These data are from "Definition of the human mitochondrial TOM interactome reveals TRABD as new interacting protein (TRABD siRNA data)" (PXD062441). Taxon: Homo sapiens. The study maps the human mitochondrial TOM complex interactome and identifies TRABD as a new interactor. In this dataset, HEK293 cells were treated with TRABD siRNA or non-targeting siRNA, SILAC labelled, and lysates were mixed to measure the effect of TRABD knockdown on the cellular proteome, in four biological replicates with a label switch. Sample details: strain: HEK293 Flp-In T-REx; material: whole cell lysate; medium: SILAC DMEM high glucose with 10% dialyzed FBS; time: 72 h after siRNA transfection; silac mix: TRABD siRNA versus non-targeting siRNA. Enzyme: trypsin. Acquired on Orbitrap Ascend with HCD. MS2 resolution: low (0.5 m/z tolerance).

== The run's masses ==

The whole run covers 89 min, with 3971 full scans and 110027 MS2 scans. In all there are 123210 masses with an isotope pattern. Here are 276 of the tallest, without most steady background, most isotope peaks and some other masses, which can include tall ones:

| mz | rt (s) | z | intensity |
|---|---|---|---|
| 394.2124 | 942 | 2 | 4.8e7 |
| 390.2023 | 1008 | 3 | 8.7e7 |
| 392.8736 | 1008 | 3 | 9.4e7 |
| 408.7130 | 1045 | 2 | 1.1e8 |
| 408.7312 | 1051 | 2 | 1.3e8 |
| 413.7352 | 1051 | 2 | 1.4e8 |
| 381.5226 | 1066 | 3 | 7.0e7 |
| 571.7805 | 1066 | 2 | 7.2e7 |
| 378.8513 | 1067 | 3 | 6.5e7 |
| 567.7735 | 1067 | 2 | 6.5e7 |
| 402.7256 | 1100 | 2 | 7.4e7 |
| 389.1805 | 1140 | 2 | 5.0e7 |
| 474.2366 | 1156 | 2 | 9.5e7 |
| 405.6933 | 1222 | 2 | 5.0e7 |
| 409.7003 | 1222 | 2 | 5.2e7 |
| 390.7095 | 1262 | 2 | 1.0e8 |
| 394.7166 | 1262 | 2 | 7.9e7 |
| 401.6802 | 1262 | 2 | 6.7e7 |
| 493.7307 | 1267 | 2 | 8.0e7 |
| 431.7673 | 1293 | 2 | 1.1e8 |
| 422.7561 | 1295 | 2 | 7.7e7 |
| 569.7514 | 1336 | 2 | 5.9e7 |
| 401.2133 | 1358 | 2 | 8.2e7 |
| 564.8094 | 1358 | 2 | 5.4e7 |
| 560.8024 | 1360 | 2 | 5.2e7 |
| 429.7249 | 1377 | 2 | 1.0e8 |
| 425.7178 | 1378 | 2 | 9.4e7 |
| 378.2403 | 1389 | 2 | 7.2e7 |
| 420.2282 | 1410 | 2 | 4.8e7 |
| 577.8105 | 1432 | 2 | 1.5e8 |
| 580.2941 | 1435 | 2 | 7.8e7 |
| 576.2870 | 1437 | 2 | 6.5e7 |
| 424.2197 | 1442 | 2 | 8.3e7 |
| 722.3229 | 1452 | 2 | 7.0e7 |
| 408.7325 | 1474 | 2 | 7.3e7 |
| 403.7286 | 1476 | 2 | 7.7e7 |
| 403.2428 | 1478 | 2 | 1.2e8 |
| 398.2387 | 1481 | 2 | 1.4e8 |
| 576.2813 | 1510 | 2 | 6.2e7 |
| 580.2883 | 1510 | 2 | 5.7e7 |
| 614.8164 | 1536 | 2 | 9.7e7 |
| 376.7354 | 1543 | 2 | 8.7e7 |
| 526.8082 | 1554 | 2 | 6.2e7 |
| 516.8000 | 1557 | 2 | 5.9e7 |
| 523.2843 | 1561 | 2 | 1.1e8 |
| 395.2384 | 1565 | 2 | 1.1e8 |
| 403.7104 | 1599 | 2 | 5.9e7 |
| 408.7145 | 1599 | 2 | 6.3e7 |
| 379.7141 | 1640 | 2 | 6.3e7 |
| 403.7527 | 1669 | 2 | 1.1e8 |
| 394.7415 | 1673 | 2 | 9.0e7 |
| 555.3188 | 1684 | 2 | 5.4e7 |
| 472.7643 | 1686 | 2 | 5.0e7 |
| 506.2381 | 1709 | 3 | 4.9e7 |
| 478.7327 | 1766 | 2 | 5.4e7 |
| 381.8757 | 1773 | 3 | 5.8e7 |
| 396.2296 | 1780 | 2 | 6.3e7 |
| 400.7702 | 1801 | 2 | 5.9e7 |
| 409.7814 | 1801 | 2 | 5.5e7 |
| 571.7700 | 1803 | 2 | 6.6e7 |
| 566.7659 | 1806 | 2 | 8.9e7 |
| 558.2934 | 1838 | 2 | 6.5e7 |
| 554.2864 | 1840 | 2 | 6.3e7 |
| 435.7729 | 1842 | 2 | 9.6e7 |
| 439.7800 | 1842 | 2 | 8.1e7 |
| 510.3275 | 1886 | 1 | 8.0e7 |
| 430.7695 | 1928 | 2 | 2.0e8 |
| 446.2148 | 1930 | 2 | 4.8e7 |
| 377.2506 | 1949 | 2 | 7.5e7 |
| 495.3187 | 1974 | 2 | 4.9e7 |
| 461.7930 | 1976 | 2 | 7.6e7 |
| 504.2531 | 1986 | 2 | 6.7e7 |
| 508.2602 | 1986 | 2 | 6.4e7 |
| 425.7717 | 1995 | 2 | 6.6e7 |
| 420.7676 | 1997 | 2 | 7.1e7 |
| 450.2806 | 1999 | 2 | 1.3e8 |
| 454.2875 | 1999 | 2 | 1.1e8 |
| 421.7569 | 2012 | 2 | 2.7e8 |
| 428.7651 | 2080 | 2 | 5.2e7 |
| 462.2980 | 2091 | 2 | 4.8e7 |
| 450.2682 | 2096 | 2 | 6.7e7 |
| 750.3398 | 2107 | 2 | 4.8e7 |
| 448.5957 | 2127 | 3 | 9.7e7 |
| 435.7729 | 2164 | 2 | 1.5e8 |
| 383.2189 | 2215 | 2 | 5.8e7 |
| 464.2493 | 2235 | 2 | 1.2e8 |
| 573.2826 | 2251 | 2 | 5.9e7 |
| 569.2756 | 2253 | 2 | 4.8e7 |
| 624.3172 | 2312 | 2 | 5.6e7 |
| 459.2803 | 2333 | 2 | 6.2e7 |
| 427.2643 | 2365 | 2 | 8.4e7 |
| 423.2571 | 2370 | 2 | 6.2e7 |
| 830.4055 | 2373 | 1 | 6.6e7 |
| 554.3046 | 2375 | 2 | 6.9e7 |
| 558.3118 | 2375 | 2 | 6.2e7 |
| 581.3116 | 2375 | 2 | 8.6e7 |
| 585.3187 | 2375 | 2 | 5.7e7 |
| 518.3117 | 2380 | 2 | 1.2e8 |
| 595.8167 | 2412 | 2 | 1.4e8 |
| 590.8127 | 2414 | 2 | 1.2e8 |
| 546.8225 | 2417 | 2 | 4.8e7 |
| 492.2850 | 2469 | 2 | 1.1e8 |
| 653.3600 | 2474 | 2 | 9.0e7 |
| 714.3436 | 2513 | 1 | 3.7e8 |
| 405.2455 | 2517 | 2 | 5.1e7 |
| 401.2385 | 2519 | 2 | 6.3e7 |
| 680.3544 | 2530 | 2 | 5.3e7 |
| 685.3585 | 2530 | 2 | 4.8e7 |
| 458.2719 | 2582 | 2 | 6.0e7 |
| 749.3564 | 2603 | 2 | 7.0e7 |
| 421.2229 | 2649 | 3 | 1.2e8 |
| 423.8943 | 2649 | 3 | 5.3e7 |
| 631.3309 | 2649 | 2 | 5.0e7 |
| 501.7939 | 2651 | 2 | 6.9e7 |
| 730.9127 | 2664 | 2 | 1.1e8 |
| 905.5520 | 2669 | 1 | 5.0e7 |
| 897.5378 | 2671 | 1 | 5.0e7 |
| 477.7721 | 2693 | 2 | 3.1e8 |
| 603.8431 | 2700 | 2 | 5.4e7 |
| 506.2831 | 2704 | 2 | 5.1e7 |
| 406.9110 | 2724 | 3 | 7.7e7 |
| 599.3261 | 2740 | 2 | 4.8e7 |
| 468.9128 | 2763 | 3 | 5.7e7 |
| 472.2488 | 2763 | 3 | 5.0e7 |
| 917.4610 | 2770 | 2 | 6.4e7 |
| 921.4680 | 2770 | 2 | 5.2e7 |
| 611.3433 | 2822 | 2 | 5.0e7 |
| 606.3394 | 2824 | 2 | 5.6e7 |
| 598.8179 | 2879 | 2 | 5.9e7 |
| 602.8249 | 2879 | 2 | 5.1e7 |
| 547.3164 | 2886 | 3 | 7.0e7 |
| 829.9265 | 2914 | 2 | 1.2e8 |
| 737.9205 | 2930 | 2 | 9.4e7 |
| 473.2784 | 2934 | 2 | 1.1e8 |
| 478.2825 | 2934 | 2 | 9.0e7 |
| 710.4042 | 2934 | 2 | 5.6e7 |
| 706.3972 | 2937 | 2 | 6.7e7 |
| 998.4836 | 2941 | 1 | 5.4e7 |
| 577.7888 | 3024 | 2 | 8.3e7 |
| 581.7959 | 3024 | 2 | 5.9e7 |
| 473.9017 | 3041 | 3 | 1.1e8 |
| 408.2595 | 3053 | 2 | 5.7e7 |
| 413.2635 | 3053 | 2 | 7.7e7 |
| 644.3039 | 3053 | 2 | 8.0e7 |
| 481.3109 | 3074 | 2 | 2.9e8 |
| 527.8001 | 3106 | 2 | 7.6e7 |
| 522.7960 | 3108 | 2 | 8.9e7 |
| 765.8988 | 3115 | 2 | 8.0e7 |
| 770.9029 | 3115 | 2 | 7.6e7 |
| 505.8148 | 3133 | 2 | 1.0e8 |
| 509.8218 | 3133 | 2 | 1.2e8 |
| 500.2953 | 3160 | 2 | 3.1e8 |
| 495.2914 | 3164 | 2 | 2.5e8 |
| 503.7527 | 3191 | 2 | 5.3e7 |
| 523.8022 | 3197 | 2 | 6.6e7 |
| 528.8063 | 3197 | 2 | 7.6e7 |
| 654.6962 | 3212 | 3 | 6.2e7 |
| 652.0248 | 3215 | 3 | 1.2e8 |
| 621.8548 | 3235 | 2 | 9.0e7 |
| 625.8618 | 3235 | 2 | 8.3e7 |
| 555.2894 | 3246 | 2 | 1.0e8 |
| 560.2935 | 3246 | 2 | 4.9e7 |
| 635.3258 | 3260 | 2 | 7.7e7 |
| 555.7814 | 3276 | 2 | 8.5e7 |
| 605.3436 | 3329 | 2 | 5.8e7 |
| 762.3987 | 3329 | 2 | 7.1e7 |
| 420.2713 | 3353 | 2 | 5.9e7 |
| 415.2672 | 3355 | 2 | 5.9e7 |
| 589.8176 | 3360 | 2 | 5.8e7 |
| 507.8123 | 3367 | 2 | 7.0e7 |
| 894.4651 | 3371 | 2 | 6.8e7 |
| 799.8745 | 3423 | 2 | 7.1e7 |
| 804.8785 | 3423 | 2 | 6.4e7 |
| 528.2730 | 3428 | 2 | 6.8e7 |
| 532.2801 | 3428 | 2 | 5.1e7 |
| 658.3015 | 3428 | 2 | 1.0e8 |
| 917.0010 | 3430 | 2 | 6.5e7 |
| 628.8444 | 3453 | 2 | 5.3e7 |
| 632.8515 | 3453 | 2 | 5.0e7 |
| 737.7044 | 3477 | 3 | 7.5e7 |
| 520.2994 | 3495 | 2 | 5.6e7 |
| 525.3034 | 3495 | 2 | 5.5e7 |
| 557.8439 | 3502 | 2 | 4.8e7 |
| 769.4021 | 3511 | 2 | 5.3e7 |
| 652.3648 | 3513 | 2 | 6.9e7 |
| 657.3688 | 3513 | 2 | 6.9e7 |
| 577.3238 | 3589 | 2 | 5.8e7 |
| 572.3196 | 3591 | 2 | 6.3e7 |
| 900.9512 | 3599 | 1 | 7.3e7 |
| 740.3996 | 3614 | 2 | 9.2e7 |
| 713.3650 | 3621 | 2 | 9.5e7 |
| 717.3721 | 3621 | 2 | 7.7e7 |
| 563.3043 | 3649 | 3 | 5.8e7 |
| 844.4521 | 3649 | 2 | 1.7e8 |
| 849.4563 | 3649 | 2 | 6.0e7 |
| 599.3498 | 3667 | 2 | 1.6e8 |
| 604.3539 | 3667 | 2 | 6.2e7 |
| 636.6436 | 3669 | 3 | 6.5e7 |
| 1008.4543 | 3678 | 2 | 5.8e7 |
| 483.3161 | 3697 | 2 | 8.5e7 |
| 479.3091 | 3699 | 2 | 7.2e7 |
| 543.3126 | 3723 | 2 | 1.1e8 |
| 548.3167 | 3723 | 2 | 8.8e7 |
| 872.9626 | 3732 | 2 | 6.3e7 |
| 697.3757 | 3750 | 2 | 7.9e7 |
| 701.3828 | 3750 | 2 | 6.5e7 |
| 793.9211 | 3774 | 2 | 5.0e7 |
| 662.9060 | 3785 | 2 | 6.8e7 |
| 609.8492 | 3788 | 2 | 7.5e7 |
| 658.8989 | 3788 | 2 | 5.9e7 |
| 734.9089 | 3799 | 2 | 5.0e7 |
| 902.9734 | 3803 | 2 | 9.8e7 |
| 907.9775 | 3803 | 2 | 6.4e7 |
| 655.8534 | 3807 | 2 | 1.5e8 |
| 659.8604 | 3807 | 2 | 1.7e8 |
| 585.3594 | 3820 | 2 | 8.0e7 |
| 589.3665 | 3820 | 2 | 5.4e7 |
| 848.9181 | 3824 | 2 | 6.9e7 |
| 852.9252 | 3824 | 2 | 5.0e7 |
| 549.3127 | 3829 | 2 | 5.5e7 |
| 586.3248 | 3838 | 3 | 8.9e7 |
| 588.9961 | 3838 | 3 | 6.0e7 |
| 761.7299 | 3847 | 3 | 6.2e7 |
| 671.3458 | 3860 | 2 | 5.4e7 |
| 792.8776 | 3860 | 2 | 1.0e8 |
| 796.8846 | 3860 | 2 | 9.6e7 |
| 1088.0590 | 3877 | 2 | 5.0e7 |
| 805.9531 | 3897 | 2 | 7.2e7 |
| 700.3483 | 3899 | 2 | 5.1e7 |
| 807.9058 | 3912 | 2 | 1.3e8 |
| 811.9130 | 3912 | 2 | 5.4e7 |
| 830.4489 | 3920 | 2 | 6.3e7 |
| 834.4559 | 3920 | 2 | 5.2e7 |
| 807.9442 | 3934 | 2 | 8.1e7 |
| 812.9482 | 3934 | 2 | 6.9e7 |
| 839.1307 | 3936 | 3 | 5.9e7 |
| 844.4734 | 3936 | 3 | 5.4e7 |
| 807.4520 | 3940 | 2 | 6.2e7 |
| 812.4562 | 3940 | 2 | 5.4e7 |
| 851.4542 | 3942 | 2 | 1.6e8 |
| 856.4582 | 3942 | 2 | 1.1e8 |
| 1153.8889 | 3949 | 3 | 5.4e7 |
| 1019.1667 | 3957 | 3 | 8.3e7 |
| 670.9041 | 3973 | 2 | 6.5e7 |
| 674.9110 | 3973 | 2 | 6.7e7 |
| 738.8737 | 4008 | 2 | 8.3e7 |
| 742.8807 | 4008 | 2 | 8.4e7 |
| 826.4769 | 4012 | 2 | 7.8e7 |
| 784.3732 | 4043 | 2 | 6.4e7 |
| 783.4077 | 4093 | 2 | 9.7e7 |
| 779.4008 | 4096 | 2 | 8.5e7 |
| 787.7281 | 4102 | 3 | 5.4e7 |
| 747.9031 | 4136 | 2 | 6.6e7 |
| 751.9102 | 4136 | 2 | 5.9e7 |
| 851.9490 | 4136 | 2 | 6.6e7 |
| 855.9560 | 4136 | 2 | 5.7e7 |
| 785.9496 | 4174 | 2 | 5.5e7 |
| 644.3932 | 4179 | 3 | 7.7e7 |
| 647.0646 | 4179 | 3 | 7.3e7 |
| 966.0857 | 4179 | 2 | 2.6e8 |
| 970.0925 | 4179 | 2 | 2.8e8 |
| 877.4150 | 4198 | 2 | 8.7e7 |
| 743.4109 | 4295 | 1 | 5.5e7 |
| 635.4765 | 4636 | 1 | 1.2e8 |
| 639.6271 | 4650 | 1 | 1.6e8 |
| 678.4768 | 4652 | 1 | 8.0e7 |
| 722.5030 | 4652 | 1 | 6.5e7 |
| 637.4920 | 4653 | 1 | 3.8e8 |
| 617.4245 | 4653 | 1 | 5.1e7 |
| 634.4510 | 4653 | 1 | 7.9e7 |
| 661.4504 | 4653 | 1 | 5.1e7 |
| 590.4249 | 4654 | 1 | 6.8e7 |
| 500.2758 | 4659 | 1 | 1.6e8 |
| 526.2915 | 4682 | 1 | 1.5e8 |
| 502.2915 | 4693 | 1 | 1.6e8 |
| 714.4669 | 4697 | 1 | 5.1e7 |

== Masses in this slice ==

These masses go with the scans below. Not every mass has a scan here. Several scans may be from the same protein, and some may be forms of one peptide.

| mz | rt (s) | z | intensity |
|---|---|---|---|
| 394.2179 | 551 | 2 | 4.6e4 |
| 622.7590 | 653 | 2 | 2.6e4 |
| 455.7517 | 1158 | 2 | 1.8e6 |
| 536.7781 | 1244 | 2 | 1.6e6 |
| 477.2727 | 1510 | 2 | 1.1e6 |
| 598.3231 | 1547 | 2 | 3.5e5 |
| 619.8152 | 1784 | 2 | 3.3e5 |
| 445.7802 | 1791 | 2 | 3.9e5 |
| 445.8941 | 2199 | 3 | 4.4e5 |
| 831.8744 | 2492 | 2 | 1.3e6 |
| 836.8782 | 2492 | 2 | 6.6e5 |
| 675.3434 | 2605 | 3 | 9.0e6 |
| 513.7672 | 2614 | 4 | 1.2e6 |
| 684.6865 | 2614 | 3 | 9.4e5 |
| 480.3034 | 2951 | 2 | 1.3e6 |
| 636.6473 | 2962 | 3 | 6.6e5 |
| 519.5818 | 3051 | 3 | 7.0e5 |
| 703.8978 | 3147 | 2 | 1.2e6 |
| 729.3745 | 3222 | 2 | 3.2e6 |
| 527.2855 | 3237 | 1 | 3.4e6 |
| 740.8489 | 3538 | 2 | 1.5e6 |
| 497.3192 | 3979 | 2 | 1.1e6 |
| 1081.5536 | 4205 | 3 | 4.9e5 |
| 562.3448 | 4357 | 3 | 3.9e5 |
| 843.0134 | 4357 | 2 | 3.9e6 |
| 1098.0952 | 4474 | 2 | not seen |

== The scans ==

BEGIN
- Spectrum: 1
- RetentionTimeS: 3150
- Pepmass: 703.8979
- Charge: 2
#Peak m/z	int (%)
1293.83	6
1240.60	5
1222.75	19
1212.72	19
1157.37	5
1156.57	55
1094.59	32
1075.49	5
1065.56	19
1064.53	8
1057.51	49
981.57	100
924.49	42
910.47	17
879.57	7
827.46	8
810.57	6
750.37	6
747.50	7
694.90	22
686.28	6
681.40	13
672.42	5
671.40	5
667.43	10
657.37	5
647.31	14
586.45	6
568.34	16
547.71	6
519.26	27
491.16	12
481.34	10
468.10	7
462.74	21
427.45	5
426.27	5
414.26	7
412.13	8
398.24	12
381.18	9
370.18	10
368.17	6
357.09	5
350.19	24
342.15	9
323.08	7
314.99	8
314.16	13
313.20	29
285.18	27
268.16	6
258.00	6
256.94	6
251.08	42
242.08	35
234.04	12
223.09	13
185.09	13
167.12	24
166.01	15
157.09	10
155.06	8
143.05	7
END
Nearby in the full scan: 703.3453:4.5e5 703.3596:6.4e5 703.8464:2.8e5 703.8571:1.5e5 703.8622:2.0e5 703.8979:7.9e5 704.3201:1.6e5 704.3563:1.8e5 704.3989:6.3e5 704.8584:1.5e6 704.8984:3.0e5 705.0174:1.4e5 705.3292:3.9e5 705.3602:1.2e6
Assignment: IAGAIGPC(+57.02)VSLNVK(+8.01) (near certain, 99%)
Source protein: Protein transport protein Sec23B (SEC23B, Q15437)
Fragment assignments:
155.06: y1
157.09: a2
167.12: b2-H2O
185.09: b2
242.08: b3
285.18: a4
313.20: b4
350.19: y3-H2O
368.17: y3
398.24: a5
414.26: y7++
426.27: b5
462.74: y8++
481.34: y4
491.16: y9++
547.71: y10++
568.34: y5
647.31: y13++
667.43: y6
694.90: precursor-H2O++
827.46: y7
924.49: y8
981.57: y9
1094.59: y10
1222.75: y12
1293.83: y13

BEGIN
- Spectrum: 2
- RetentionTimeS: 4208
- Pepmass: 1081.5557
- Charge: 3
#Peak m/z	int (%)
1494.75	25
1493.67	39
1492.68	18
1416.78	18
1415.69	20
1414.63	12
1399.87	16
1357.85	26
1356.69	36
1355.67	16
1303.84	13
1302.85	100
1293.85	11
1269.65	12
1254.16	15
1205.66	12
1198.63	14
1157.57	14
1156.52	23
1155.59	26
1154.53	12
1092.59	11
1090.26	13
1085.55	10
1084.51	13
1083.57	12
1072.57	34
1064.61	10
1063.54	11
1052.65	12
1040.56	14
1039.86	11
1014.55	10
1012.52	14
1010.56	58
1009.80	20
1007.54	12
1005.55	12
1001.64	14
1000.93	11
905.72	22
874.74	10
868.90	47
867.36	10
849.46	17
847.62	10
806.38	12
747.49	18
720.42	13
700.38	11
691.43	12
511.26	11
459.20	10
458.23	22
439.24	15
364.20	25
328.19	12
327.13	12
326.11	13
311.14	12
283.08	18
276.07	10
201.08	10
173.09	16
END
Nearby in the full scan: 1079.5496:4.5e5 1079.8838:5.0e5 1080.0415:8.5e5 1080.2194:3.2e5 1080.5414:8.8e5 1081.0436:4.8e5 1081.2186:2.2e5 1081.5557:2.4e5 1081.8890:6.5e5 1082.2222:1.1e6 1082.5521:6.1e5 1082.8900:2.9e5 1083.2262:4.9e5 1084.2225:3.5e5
Assignment: SIYFQPPSFYVSAQDLPHIENGGVAVLTGK(+8.01) (likely, 80%)
Source protein: Apoptosis-inducing factor 1, mitochondrial (AIFM1, O95831), if the peptide is right
Fragment assignments:
173.09: a2
201.08: b2
364.20: b3
511.26: b4
868.90: y25+++
1007.54: y20++
1039.86: b18++
1052.65: y11
1205.66: y23++
1254.16: y24++
1293.85: y25-H2O++
1302.85: y13
1303.84: y13 isotope
1399.87: y14

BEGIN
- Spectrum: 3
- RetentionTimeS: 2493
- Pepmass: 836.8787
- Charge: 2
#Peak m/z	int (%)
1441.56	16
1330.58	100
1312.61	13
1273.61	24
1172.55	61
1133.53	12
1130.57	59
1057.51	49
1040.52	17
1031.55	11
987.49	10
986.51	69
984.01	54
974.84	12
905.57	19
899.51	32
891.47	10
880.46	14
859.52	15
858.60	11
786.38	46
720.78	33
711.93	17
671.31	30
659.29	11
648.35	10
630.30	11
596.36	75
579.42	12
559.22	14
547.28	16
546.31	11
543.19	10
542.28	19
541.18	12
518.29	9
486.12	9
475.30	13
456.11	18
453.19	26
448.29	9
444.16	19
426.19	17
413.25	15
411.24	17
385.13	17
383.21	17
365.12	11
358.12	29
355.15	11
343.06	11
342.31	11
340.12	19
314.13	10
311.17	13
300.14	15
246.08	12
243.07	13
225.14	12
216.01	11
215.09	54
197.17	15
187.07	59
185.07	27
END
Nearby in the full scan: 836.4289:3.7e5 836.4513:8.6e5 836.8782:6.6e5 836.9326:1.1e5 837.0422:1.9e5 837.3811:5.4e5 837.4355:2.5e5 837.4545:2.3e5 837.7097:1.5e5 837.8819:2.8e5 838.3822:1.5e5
Assignment: DVQGTDASLDEELDR(+10.01) (near certain, 99%)
Source protein: Stomatin-like protein 2, mitochondrial (STOML2, Q9UJZ1)
Fragment assignments:
185.07: y1
187.07: a2
197.17: b2-H2O
215.09: b2
300.14: y2
343.06: b3
383.21: b4-NH3
413.25: y3
542.28: y4
659.29: a7
671.31: y5
786.38: y6
899.51: y7
986.51: y8
987.49: y8 isotope
1040.52: y9-NH3
1057.51: y9
1172.55: y10
1273.61: y11
1312.61: y12-H2O
1330.58: y12

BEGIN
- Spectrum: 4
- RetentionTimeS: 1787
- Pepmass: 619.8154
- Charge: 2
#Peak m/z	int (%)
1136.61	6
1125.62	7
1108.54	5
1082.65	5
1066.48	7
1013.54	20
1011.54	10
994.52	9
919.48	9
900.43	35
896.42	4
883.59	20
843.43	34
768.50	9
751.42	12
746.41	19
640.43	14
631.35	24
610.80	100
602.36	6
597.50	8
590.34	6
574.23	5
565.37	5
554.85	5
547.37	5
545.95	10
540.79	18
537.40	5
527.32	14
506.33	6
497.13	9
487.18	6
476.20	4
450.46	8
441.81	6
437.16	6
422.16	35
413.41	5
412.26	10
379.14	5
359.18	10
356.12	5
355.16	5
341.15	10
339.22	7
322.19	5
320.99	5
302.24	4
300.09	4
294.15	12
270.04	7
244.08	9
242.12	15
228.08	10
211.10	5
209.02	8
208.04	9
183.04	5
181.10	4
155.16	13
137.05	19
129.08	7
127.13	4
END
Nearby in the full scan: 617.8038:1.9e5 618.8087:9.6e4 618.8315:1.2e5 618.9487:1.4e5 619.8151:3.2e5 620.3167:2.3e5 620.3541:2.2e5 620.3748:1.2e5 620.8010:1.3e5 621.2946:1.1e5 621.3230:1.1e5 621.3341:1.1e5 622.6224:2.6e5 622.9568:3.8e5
Assignment: QPLGPDGSQGFK(+8.01) (near certain, 99%)
Source protein: SUZ RNA-binding domain-containing (SZRD1, Q7Z422)
Fragment assignments:
137.05: y1-H2O
155.16: y1
208.04: b2-H2O
302.24: y2
339.22: b3
341.15: y3-H2O
359.18: y3
379.14: b4-NH3
422.16: y8++
476.20: b5-NH3
487.18: y4
574.23: y5
590.34: b6-H2O
610.80: precursor-H2O++
631.35: y6
746.41: y7
843.43: y8
900.43: y9
919.48: b10-H2O
1013.54: y10
1066.48: b11-H2O

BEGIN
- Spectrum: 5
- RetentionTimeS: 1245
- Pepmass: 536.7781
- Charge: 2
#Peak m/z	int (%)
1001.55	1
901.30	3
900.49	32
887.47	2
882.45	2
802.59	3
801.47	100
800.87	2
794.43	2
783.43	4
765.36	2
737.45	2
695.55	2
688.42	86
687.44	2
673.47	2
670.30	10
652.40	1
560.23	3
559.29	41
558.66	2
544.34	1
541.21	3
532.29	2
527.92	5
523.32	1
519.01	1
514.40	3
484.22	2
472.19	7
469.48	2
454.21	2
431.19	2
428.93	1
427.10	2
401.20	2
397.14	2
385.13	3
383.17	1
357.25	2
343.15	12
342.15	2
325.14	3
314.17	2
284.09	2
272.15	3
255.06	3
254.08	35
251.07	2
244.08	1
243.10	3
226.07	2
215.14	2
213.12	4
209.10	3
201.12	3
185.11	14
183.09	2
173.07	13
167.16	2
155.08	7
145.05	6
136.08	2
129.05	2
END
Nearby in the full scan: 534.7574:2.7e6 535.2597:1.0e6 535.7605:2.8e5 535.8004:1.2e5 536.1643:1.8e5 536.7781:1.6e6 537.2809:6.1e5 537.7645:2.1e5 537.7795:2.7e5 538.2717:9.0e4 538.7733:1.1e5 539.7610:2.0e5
Assignment: ATVLESEGTR(+10.01) (near certain, 99%)
Source protein: Stomatin-like protein 2, mitochondrial (STOML2, Q9UJZ1)
Fragment assignments:
145.05: a2
155.08: b2-H2O
173.07: b2
185.11: y1
254.08: b3-H2O
272.15: b3
325.14: y3-H2O
343.15: y3
385.13: b4
401.20: y7++
472.19: y4
514.40: b5
527.92: precursor-H2O++
541.21: y5-H2O
559.29: y5
560.23: y5 isotope
670.30: y6-H2O
688.42: y6
783.43: y7-H2O
801.47: y7
802.59: y7 isotope
900.49: y8
901.30: y8 isotope

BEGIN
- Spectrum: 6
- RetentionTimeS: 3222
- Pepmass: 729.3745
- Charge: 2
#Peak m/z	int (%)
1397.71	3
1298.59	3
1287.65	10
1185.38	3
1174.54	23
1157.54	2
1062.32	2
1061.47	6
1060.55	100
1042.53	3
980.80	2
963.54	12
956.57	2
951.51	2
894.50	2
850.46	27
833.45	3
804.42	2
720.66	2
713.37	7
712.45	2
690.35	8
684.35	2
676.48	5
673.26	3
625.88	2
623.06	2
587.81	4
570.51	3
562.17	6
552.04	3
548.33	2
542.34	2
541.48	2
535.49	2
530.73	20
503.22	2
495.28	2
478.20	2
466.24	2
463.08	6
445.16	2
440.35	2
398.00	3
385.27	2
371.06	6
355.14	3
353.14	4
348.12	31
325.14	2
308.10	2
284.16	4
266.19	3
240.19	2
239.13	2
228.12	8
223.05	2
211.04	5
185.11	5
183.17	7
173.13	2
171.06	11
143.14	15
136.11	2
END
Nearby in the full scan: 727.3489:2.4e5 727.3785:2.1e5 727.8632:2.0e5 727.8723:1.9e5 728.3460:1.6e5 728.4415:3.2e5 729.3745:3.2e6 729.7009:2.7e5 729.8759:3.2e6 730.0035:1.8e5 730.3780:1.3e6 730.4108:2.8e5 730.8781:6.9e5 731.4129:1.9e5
Assignment: AVLNPLC(+57.02)QVDYR(+10.01) (near certain, 99%)
Source protein: Protein transport protein Sec23B (SEC23B, Q15437) (or a close relative)
Fragment assignments:
136.11: Imm-Y
143.14: a2
171.06: b2
185.11: y1
266.19: b3-H2O
284.16: b3
348.12: y2
463.08: y3
478.20: b5-NH3
495.28: b5
530.73: y8++
562.17: y4
587.81: y9++
673.26: y5-NH3
690.35: y5
833.45: y6-NH3
850.46: y6
963.54: y7
1042.53: y8-H2O
1060.55: y8
1061.47: y8 isotope
1174.54: y9
1287.65: y10

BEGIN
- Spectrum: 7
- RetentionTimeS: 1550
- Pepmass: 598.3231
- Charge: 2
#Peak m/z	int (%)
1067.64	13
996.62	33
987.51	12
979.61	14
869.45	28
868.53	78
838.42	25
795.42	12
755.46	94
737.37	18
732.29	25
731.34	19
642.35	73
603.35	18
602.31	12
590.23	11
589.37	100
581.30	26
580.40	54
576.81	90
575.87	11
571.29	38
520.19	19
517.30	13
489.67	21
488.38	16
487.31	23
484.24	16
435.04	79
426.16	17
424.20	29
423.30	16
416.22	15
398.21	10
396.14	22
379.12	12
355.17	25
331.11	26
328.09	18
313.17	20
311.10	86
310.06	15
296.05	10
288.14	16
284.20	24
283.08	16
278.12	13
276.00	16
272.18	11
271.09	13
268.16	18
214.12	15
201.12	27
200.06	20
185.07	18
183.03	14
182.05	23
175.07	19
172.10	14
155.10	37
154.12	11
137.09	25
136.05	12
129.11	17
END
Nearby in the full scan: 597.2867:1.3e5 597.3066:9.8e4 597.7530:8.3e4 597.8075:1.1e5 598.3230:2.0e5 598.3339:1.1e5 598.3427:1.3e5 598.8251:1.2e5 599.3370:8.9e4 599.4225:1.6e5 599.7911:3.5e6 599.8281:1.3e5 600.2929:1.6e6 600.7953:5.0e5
Assignment: QAQILASEAEK(+8.01) (near certain, 99%)
Source protein: Stomatin-like protein 2, mitochondrial (STOML2, Q9UJZ1)
Fragment assignments:
137.09: y1-H2O
155.10: y1
172.10: a2
182.05: b2-H2O
200.06: b2
284.20: y2
311.10: b3-NH3
328.09: b3
355.17: y3
423.30: b4-H2O
424.20: b4-NH3
435.04: y8++
484.24: y4
571.29: y5
589.37: precursor-H2O++
642.35: y6
755.46: y7
868.53: y8
869.45: y8 isotope
996.62: y9
1067.64: y10

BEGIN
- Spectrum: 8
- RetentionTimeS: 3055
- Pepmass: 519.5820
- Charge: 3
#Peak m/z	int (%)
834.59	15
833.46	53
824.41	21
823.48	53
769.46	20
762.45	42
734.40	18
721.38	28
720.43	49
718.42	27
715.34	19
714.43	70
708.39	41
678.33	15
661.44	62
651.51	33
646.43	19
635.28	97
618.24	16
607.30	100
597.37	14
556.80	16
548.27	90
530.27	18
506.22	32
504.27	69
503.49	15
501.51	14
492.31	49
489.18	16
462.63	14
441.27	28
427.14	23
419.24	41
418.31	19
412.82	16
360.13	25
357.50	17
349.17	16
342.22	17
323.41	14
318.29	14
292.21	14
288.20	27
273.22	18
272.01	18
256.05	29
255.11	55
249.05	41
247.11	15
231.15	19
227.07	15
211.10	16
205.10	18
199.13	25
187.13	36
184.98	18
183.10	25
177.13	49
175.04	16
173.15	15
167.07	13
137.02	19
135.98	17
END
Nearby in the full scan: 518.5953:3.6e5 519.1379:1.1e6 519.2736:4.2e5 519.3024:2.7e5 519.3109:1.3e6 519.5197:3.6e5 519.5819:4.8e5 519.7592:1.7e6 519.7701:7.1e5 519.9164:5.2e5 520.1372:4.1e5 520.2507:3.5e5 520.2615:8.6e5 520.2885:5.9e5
Assignment: H(+57.02)PDVEVDGFSELR (toss-up, 50%); or (+57.02)-HPDVEVDGFSELR (long shot, 20%)
Too few site-determining ions to place the modification firmly.
Source protein: Poly [ADP-ribose] polymerase 1 (PARP1, P09874), if the peptide is right
Fragment assignments, assuming the first:
167.07: a1
175.04: y1
288.20: y2
292.21: b2
318.29: b5++
504.27: y4
506.22: b4
635.28: b5 or b11++
651.51: y5
708.39: y6
734.40: b6
823.48: y7
824.41: y7 isotope

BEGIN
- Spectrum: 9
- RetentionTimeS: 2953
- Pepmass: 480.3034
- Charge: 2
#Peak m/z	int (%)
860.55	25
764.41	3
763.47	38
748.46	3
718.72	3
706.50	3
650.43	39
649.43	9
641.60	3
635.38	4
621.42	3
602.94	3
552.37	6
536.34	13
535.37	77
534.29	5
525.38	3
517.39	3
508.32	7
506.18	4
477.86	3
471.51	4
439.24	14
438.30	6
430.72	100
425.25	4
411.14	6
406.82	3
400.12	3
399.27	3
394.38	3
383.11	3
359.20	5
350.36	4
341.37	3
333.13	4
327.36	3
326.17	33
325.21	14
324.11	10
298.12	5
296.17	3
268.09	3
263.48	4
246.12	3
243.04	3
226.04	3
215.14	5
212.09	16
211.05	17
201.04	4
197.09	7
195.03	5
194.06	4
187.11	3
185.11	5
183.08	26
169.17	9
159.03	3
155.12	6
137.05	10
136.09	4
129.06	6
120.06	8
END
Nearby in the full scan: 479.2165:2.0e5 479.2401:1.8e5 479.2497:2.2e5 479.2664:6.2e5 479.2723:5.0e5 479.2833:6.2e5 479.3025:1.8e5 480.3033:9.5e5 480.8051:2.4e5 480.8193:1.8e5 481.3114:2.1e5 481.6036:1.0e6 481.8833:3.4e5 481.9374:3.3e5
Assignment: VPLDPLIGK(+8.01) (near certain, 99%)
Source protein: Cytosolic Fe-S cluster assembly factor NUBP1 (NUBP1, P53384)
Fragment assignments:
137.05: y1-H2O
155.12: y1
169.17: a2
197.09: b2
325.21: y3
326.17: y6++
425.25: b4
430.72: y8++
438.30: y4
517.39: y5-H2O
535.37: y5
536.34: y5 isotope
635.38: b6
650.43: y6
748.46: b7
763.47: y7
764.41: y7 isotope
860.55: y8

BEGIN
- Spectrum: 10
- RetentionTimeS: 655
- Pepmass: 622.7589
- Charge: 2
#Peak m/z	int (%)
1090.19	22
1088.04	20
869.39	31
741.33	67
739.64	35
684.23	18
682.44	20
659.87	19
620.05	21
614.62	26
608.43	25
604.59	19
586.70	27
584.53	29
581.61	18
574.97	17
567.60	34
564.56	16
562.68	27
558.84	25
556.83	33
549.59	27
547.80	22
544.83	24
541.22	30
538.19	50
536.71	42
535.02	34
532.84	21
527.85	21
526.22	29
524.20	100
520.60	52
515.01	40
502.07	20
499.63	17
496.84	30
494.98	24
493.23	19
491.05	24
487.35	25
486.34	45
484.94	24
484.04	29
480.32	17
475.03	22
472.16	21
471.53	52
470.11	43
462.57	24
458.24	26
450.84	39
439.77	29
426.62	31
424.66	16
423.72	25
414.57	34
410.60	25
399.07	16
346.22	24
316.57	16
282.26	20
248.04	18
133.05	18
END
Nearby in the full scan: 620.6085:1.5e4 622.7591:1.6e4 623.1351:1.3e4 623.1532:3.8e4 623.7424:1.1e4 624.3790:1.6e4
Assignment: GASC(+57.02)QGC(+57.02)PNQR(+10.01) (near certain, 99%)
Source protein: Cytosolic Fe-S cluster assembly factor NUBP1 (NUBP1, P53384)
Fragment assignments:
524.20: y4
558.84: y9++
684.23: y5
741.33: y6
869.39: y7

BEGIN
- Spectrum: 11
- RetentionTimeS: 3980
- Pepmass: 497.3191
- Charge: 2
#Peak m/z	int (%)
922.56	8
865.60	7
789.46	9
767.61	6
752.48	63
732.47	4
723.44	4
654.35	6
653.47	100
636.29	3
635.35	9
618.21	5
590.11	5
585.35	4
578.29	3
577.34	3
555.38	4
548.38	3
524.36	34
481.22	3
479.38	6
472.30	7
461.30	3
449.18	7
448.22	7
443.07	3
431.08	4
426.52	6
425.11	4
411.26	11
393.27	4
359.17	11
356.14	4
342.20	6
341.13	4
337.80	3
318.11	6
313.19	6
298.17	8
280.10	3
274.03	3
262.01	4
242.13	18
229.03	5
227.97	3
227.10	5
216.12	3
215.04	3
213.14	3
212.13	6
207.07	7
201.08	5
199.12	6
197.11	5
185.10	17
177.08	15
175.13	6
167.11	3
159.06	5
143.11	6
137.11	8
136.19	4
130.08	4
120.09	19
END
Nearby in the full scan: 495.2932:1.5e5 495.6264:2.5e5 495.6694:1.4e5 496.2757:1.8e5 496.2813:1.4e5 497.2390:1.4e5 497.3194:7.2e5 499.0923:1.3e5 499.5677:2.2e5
Assignment: AGLVELLLR(+10.01) (near certain, 99%)
Source protein: Beta-2-syntrophin (SNTB2, Q13425)
Fragment assignments:
167.11: y1-H2O
185.10: y1
242.13: b3
298.17: y2
313.19: a4
341.13: b4
393.27: y3-H2O
411.26: y3
524.36: y4
555.38: a6
635.35: y5-H2O
653.47: y5
654.35: y5 isotope
752.48: y6
865.60: y7
922.56: y8

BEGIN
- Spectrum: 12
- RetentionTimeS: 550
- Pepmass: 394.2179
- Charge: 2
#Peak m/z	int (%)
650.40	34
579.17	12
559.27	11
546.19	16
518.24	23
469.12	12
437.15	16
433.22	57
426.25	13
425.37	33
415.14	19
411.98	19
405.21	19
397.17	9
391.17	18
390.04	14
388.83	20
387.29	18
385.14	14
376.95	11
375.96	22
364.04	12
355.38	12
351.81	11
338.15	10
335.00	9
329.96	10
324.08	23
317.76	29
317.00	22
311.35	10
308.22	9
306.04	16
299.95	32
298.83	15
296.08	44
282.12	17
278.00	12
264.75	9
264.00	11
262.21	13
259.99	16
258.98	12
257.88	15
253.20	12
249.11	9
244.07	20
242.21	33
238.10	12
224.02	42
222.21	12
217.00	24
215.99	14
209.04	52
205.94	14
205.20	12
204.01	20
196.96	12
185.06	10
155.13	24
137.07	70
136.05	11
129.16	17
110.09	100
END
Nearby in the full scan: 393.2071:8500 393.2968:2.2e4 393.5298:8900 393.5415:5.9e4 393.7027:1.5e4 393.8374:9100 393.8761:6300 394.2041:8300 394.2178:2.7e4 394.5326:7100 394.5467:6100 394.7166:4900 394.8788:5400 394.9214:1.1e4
Assignment: HASHISK(+8.01) (near certain, 99%)
Source protein: Poly [ADP-ribose] polymerase 1 (PARP1, P09874)
Fragment assignments:
137.07: y1-H2O
155.13: y1
209.04: b2
242.21: y2
296.08: b3
355.38: y3
385.14: precursor-H2O++
433.22: b4
650.40: y6

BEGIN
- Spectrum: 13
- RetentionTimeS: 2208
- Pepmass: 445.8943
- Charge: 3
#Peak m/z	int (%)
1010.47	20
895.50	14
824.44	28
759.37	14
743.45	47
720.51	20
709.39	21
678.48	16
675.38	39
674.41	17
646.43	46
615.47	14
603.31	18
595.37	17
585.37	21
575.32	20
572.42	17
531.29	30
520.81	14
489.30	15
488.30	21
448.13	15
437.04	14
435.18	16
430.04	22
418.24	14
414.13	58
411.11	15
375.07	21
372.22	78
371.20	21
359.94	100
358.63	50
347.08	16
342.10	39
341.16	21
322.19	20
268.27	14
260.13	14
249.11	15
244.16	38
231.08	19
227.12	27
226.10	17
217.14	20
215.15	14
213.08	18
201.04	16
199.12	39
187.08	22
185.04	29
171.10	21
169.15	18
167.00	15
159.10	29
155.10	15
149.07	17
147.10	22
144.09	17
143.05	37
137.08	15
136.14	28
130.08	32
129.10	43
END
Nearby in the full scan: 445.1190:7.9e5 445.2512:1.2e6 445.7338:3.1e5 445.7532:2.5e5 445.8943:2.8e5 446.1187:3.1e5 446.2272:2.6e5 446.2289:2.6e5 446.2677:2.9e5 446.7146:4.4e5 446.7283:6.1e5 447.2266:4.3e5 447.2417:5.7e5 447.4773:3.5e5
Assignment: LLVDADNC(+57.02)LHR(+10.01) (very likely, 90%)
Source protein: Constitutive coactivator of PPAR-gamma-like protein 1 (FAM120A, Q9NZB2)
Fragment assignments:
185.04: y1
199.12: a2
227.12: b2
322.19: y2
371.20: b7++
418.24: y3-NH3
435.18: y3
448.13: y7++
595.37: y4
709.39: y5
824.44: y6
895.50: y7
1010.47: y8

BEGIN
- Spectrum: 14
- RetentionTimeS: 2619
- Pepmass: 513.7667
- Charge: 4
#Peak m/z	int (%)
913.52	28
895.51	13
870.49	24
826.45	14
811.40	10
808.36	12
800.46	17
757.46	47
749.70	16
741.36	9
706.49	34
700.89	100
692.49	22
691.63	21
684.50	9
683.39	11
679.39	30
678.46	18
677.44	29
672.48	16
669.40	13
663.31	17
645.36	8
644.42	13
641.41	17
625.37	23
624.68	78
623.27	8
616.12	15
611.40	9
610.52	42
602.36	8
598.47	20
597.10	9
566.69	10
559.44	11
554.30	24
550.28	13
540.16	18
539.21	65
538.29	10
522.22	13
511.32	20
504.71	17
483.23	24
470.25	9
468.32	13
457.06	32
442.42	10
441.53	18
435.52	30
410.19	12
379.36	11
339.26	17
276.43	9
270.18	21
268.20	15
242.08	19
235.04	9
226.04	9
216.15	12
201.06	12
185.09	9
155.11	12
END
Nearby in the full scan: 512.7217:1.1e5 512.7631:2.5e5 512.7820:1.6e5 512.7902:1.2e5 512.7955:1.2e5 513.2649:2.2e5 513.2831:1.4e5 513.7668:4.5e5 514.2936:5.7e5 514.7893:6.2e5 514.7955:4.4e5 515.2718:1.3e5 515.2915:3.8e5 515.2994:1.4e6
Assignment: NR(+10.01)EELGFR(+10.01)PEYSASQLK(+8.01) (near certain, 99%)
Source protein: Poly [ADP-ribose] polymerase 1 (PARP1, P09874)
Fragment assignments:
155.11: y1
268.20: y2
270.18: b4++
410.19: b3
483.23: y4
522.22: b4-NH3
539.21: b4
540.16: b4 isotope
554.30: y5
624.68: b10++
641.41: y6
672.48: y11++
700.89: y12++
706.49: b11++
757.46: y13++

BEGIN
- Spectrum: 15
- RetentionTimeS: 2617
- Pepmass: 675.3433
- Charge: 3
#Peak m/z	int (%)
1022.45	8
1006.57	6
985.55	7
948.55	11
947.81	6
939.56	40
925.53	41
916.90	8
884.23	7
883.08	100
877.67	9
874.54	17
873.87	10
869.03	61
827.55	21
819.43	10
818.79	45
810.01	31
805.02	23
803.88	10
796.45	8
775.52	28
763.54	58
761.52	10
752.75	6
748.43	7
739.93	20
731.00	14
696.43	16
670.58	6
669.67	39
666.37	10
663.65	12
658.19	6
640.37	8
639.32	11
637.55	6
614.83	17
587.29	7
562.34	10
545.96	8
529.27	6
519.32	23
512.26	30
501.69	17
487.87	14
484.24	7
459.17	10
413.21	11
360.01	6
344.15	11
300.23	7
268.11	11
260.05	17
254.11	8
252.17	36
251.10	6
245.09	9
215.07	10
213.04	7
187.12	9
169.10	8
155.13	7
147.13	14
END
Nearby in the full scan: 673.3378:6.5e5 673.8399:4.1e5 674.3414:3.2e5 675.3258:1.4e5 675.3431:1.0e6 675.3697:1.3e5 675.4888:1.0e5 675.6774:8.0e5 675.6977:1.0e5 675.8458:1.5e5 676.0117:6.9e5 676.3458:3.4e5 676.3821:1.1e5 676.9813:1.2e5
Assignment: NREELGFRPEYSASQLK (near certain, 99%)
Source protein: Poly [ADP-ribose] polymerase 1 (PARP1, P09874)
Fragment assignments:
147.13: y1
254.11: b2-NH3
260.05: y2
501.69: b8++
512.26: b4-NH3 or y9++
614.83: b10++
637.55: y16+++
663.65: y11++
669.67: precursor-H2O+++
696.43: b11++
731.00: b12-H2O++
748.43: y13++
775.52: b13++
796.45: y7
810.01: b14-H2O++
818.79: b14++
877.67: y15++
883.08: b15++
925.53: y8
939.56: b16++
985.55: b8-NH3
1022.45: y9

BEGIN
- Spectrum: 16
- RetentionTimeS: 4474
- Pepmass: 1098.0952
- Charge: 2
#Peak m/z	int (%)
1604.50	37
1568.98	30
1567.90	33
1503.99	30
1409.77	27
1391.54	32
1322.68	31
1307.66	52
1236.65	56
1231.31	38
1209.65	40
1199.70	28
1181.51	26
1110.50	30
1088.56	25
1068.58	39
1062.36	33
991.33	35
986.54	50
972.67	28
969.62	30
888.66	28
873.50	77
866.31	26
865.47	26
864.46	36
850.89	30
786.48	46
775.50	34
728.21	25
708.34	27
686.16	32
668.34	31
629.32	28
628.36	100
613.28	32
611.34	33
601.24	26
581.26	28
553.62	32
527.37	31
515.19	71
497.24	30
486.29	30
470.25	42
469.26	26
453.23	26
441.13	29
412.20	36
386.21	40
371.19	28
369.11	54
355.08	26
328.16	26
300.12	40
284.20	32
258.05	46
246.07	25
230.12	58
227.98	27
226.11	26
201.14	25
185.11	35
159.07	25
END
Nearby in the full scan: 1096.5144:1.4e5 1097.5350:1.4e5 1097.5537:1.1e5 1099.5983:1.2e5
Assignment: (+57.02)-SLQELFLAHILSPWGAEVK (likely, 70%)
Source protein: Poly [ADP-ribose] polymerase 1 (PARP1, P09874), if the peptide is right
Fragment assignments:
159.07: Imm-W
230.12: a2
246.07: y2
258.05: b2
369.11: b3-NH3
386.21: b3
497.24: b4-H2O
515.19: b4
611.34: b5-NH3
628.36: b5
629.32: b5 isotope
775.50: b6
786.48: y7
873.50: y8
888.66: b7
969.62: y17++
986.54: y9
1209.65: b10
1236.65: y11
1307.66: y12
1322.68: b11
1409.77: b12
1567.90: y14
1568.98: y14 isotope

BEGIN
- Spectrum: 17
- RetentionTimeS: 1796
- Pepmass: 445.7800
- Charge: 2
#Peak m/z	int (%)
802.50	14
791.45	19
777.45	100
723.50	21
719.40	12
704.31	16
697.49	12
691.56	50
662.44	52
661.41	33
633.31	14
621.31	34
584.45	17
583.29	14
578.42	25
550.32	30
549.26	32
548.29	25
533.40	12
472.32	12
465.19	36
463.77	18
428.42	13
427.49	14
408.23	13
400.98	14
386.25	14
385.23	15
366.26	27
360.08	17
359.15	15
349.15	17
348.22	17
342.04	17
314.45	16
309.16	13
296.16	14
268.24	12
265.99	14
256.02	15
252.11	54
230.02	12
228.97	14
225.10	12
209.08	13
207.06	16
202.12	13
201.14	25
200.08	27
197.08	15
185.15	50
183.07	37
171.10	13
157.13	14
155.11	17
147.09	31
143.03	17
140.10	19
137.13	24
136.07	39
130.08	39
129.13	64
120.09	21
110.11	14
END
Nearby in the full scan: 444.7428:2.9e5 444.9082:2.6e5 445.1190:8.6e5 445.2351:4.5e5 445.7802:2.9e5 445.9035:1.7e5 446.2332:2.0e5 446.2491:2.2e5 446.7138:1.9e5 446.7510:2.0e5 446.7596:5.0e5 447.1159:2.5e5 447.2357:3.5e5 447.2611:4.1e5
Assignment: AQLLVNPK(+8.01) (near certain, 99%)
Source protein: Origin recognition complex subunit 2 (ORC2, Q13416)
Fragment assignments:
155.11: y1
183.07: b2-NH3
200.08: b2
252.11: y2
296.16: b3-NH3
348.22: y3-H2O
366.26: y3
408.23: b4-H2O
465.19: y4
578.42: y5
621.31: b6-H2O
691.56: y6
719.40: b7-NH3

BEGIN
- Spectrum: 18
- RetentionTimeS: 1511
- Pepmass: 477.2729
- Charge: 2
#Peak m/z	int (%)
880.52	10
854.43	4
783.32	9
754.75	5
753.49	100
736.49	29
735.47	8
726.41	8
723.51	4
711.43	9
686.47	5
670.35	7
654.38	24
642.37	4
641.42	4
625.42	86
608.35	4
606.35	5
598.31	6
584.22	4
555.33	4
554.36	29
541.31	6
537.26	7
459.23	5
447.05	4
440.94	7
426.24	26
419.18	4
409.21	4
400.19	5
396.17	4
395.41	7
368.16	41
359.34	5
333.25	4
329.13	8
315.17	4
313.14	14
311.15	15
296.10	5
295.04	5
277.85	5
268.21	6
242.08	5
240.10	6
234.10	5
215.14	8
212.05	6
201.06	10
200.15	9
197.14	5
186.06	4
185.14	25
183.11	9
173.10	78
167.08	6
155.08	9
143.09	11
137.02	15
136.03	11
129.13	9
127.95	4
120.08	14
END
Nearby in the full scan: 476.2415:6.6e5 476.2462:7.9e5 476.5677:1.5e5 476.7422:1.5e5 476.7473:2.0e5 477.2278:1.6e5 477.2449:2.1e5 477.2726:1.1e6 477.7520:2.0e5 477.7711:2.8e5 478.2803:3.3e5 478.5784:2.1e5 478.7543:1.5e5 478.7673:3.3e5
Assignment: SLQAQLQR(+10.01) (near certain, 99%)
Source protein: Phosphatidylinositol-3-phosphatase SAC1 (SACM1L, Q9NTJ5)
Fragment assignments:
167.08: y1-H2O
173.10: a2
183.11: b2-H2O
185.14: y1
201.06: b2
311.15: b3-H2O
313.14: y2
329.13: b3
400.19: b4
409.21: y3-NH3
426.24: y3
537.26: y4-NH3
554.36: y4
555.33: y4 isotope
608.35: y5-NH3
625.42: y5
641.42: b6
736.49: y6-NH3
753.49: y6

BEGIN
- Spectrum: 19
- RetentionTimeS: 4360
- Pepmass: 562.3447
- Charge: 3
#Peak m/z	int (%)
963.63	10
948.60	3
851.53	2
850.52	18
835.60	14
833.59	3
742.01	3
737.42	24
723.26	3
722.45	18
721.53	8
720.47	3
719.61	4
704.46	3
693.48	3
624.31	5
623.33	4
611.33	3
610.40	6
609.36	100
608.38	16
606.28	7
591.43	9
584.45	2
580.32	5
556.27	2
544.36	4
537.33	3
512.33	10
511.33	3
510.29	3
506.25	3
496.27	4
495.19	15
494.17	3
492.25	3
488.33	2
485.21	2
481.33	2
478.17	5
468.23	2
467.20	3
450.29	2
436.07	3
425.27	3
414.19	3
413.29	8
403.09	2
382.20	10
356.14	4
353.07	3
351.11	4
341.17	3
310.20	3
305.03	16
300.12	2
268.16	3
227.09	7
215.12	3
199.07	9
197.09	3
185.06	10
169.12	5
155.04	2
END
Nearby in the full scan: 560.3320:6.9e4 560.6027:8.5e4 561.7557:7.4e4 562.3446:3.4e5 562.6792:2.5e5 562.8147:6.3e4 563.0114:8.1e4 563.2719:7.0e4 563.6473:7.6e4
Assignment: ILEPGLNILIPVLDR(+10.01) (near certain, 99%)
Source protein: Stomatin-like protein 2, mitochondrial (STOML2, Q9UJZ1)
Fragment assignments:
185.06: y1
227.09: b2
300.12: y2
356.14: b3
413.29: y3
414.19: y3 isotope
492.25: b5-H2O
495.19: y4-NH3
496.27: y4-NH3 isotope
510.29: b5
512.33: y4
591.43: y5-H2O
608.38: y11-NH3++ or y11-H2O++
609.36: y5
610.40: y5 isotope
623.33: b6
693.48: b13++
704.46: y6-H2O
722.45: y6
723.26: y6 isotope
737.42: b7
835.60: y7
850.52: b8
851.53: b8 isotope
948.60: y8
963.63: b9

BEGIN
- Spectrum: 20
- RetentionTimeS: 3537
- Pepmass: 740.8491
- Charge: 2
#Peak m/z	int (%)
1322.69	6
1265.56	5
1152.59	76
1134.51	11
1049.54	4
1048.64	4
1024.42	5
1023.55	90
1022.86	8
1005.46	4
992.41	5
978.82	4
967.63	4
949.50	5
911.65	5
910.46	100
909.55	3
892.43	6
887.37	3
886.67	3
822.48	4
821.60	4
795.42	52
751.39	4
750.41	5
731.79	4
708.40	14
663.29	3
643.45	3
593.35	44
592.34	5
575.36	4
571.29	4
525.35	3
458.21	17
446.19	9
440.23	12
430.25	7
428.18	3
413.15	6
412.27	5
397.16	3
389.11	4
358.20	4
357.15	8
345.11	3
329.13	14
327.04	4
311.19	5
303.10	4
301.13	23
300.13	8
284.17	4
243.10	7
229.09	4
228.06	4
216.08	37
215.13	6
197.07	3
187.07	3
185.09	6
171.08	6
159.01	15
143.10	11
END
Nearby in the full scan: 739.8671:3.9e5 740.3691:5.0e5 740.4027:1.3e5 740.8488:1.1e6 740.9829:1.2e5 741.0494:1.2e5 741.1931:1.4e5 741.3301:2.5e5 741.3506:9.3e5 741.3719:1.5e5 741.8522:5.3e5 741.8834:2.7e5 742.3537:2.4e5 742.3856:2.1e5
Assignment: TGGLEIDSDFGGFR(+10.01) (near certain, 99%)
Source protein: Apoptosis-inducing factor 1, mitochondrial (AIFM1, O95831)
Fragment assignments:
159.01: b2
185.09: y1
216.08: b3
301.13: a4
311.19: b4-H2O
329.13: b4
428.18: y4-H2O
430.25: a5
440.23: b5-H2O
446.19: y4
458.21: b5
571.29: b6
575.36: y5-H2O
593.35: y5
708.40: y6
795.42: y7
892.43: y8-H2O
910.46: y8
911.65: y8 isotope
1005.46: y9-H2O
1023.55: y9
1024.42: y9 isotope
1134.51: y10-H2O
1152.59: y10
1265.56: y11
1322.69: y12

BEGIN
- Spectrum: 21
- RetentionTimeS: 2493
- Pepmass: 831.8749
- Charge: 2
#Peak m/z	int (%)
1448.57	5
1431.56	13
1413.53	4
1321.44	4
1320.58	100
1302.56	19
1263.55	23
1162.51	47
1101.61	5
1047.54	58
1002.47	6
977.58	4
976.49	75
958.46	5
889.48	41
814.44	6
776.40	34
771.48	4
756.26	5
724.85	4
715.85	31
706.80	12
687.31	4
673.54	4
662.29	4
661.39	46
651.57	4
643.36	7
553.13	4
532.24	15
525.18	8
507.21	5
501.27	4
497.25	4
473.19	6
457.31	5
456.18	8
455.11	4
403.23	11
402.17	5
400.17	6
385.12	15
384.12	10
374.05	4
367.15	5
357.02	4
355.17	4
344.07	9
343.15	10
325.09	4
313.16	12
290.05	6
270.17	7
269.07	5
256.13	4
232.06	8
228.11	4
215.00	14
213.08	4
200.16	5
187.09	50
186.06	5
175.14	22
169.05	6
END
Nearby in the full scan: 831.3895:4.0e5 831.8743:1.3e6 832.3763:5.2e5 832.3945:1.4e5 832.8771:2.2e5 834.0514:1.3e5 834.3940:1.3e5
Relative to scan 3, this peptide measures about 10.01 Da lighter. The peaks in common include scan 3's b2 and b3. Shifted by that mass: that scan's y1 to 175.14, y2 to 290.05, y3 to 403.23, y4 to 532.24, y5 to 661.39.
Assignment: DVQGTDASLDEELDR (near certain, 99%)
Source protein: Stomatin-like protein 2, mitochondrial (STOML2, Q9UJZ1)
Fragment assignments:
175.14: y1
187.09: a2
215.00: b2
290.05: y2
325.09: b3-H2O
343.15: b3
385.12: y3-H2O
400.17: b4
403.23: y3
473.19: a5
501.27: b5
532.24: y4
643.36: y5-H2O
661.39: y5
662.29: y5 isotope
687.31: b7
715.85: y13-H2O++
724.85: y13++
756.26: b8-H2O
776.40: y6
889.48: y7
958.46: y8-H2O
976.49: y8
977.58: y8 isotope
1002.47: b10
1047.54: y9
1162.51: y10
1263.55: y11
1302.56: y12-H2O
1320.58: y12
1321.44: y12 isotope
1431.56: y13-NH3
1448.57: y13

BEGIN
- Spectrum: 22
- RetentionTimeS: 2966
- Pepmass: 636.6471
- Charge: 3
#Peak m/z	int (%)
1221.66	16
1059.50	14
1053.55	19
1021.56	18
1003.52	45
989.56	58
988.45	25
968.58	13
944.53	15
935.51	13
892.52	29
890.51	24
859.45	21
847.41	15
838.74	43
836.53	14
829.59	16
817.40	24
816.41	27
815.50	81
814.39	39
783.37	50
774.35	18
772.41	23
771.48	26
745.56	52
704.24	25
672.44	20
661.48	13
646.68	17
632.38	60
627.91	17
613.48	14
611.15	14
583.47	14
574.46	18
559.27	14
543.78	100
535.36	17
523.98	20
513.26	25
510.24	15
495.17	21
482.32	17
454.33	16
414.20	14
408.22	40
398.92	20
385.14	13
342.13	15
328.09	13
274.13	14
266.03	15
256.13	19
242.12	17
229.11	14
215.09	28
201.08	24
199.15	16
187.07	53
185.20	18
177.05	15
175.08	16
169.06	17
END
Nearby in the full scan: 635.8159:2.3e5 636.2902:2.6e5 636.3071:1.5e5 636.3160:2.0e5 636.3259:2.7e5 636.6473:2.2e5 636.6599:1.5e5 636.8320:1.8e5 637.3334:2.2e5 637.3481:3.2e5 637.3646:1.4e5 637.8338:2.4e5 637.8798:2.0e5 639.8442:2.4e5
Relative to scan 3, this peptide measures about 235.18 Da heavier. The peaks in common include that scan's b2. Shifted by that mass: scan 3's y2 to 535.36 (y4 here), y6 to 1021.56 (y8 here), y8 to 1221.66 (y10 here).
Assignment: DVQGTDASLDEELDR(+10.01)VK(+8.01) (near certain, 99%)
Source protein: Stomatin-like protein 2, mitochondrial (STOML2, Q9UJZ1)
Fragment assignments:
187.07: a2
215.09: b2
408.22: y10+++
535.36: y4
704.24: y12++
774.35: b8
783.37: y14++
847.41: y15++
1021.56: y8
1221.66: y10

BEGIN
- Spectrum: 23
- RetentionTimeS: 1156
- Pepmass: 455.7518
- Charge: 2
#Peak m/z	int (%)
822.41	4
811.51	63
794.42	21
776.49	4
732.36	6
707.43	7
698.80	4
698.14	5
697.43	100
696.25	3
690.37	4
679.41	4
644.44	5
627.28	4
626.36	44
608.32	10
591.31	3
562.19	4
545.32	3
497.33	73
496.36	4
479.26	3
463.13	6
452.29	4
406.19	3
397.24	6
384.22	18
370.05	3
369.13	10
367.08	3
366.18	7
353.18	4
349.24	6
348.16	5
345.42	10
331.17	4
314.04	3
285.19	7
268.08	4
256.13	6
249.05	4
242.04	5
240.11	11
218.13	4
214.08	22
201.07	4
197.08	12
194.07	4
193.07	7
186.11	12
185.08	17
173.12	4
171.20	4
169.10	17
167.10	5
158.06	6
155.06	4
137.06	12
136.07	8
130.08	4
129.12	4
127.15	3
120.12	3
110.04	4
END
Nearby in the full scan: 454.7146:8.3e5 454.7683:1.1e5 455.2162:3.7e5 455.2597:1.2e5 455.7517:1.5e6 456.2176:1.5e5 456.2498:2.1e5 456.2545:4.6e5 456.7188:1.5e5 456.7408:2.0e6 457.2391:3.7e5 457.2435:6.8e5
Assignment: VNAELQAR(+10.01) (near certain, 99%)
Source protein: Apoptosis-inducing factor 1, mitochondrial (AIFM1, O95831)
Fragment assignments:
167.10: y1-H2O
185.08: y1
197.08: b2-NH3
214.08: b2
256.13: y2
268.08: b3-NH3
285.19: b3
366.18: y3-H2O
384.22: y3
479.26: y4-H2O
497.33: y4
608.32: y5-H2O
626.36: y5
627.28: y5 isotope
679.41: y6-H2O
697.43: y6
794.42: y7-NH3
811.51: y7

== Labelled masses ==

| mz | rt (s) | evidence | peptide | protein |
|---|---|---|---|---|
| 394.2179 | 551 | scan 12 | HASHISK(+8.01) | PARP1 |
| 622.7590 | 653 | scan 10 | GASC(+57.02)QGC(+57.02)PNQR(+10.01) | NUBP1 |
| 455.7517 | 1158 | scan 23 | VNAELQAR(+10.01) | AIFM1 |
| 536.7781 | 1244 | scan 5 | ATVLESEGTR(+10.01) | STOML2 |
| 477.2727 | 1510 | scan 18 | SLQAQLQR(+10.01) | SACM1L |
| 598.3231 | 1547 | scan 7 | QAQILASEAEK(+8.01) | STOML2 |
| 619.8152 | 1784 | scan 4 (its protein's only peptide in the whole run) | QPLGPDGSQGFK(+8.01) | SZRD1 (rests on one peptide) |
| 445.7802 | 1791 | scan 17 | AQLLVNPK(+8.01) | ORC2 |
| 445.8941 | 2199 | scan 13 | LLVDADNC(+57.02)LHR(+10.01) | FAM120A |
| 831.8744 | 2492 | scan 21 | DVQGTDASLDEELDR | STOML2 |
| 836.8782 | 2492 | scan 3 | DVQGTDASLDEELDR(+10.01) | STOML2 |
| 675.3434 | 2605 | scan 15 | NREELGFRPEYSASQLK | PARP1 |
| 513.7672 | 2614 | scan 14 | NR(+10.01)EELGFR(+10.01)PEYSASQLK(+8.01) | PARP1 |
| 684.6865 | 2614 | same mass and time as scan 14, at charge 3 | NR(+10.01)EELGFR(+10.01)PEYSASQLK(+8.01) | PARP1 |
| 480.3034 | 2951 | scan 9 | VPLDPLIGK(+8.01) | NUBP1 |
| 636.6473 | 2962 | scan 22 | DVQGTDASLDEELDR(+10.01)VK(+8.01) | STOML2 |
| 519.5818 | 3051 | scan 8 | H(+57.02)PDVEVDGFSELR (uncertain) | PARP1, if the peptide is right |
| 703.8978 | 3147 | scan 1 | IAGAIGPC(+57.02)VSLNVK(+8.01) | SEC23B |
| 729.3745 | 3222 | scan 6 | AVLNPLC(+57.02)QVDYR(+10.01) | SEC23B (or a close relative) |
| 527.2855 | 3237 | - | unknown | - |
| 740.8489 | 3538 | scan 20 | TGGLEIDSDFGGFR(+10.01) | AIFM1 |
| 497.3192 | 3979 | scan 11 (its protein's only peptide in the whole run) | AGLVELLLR(+10.01) | SNTB2 (rests on one peptide) |
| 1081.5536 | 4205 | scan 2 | SIYFQPPSFYVSAQDLPHIENGGVAVLTGK(+8.01) (uncertain) | AIFM1, if the peptide is right |
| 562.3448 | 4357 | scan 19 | ILEPGLNILIPVLDR(+10.01) | STOML2 |
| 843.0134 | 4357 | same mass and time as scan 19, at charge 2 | ILEPGLNILIPVLDR(+10.01) | STOML2 |
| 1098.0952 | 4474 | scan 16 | (+57.02)-SLQELFLAHILSPWGAEVK (uncertain) | PARP1, if the peptide is right |

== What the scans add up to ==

- Scans 1 and 6: 2 peptides of Protein transport protein Sec23B (SEC23B, Q15437). These scans cover residues 68-79 and 418-431 of its 767 residues. 1 of the peptides could also come from a close relative.
- Scans 3, 5, 7, 19, 21 and 22: 5 peptides of Stomatin-like protein 2, mitochondrial (STOML2, Q9UJZ1). These scans cover residues 58-72, 202-211, 223-233 and 338-354 of its 356 residues.
- Scans 9 and 10: 2 peptides of Cytosolic Fe-S cluster assembly factor NUBP1 (NUBP1, P53384). These scans cover residues 19-29 and 267-275 of its 320 residues.
- Scans 12, 14 and 15: 2 peptides of Poly [ADP-ribose] polymerase 1 (PARP1, P09874). These scans cover residues 166-182 and 934-940 of its 1014 residues. Scans 8 and 16 may belong here too.
- Scans 20 and 23: 2 peptides of Apoptosis-inducing factor 1, mitochondrial (AIFM1, O95831). These scans cover residues 409-430 of its 613 residues. Scan 2 may belong here too.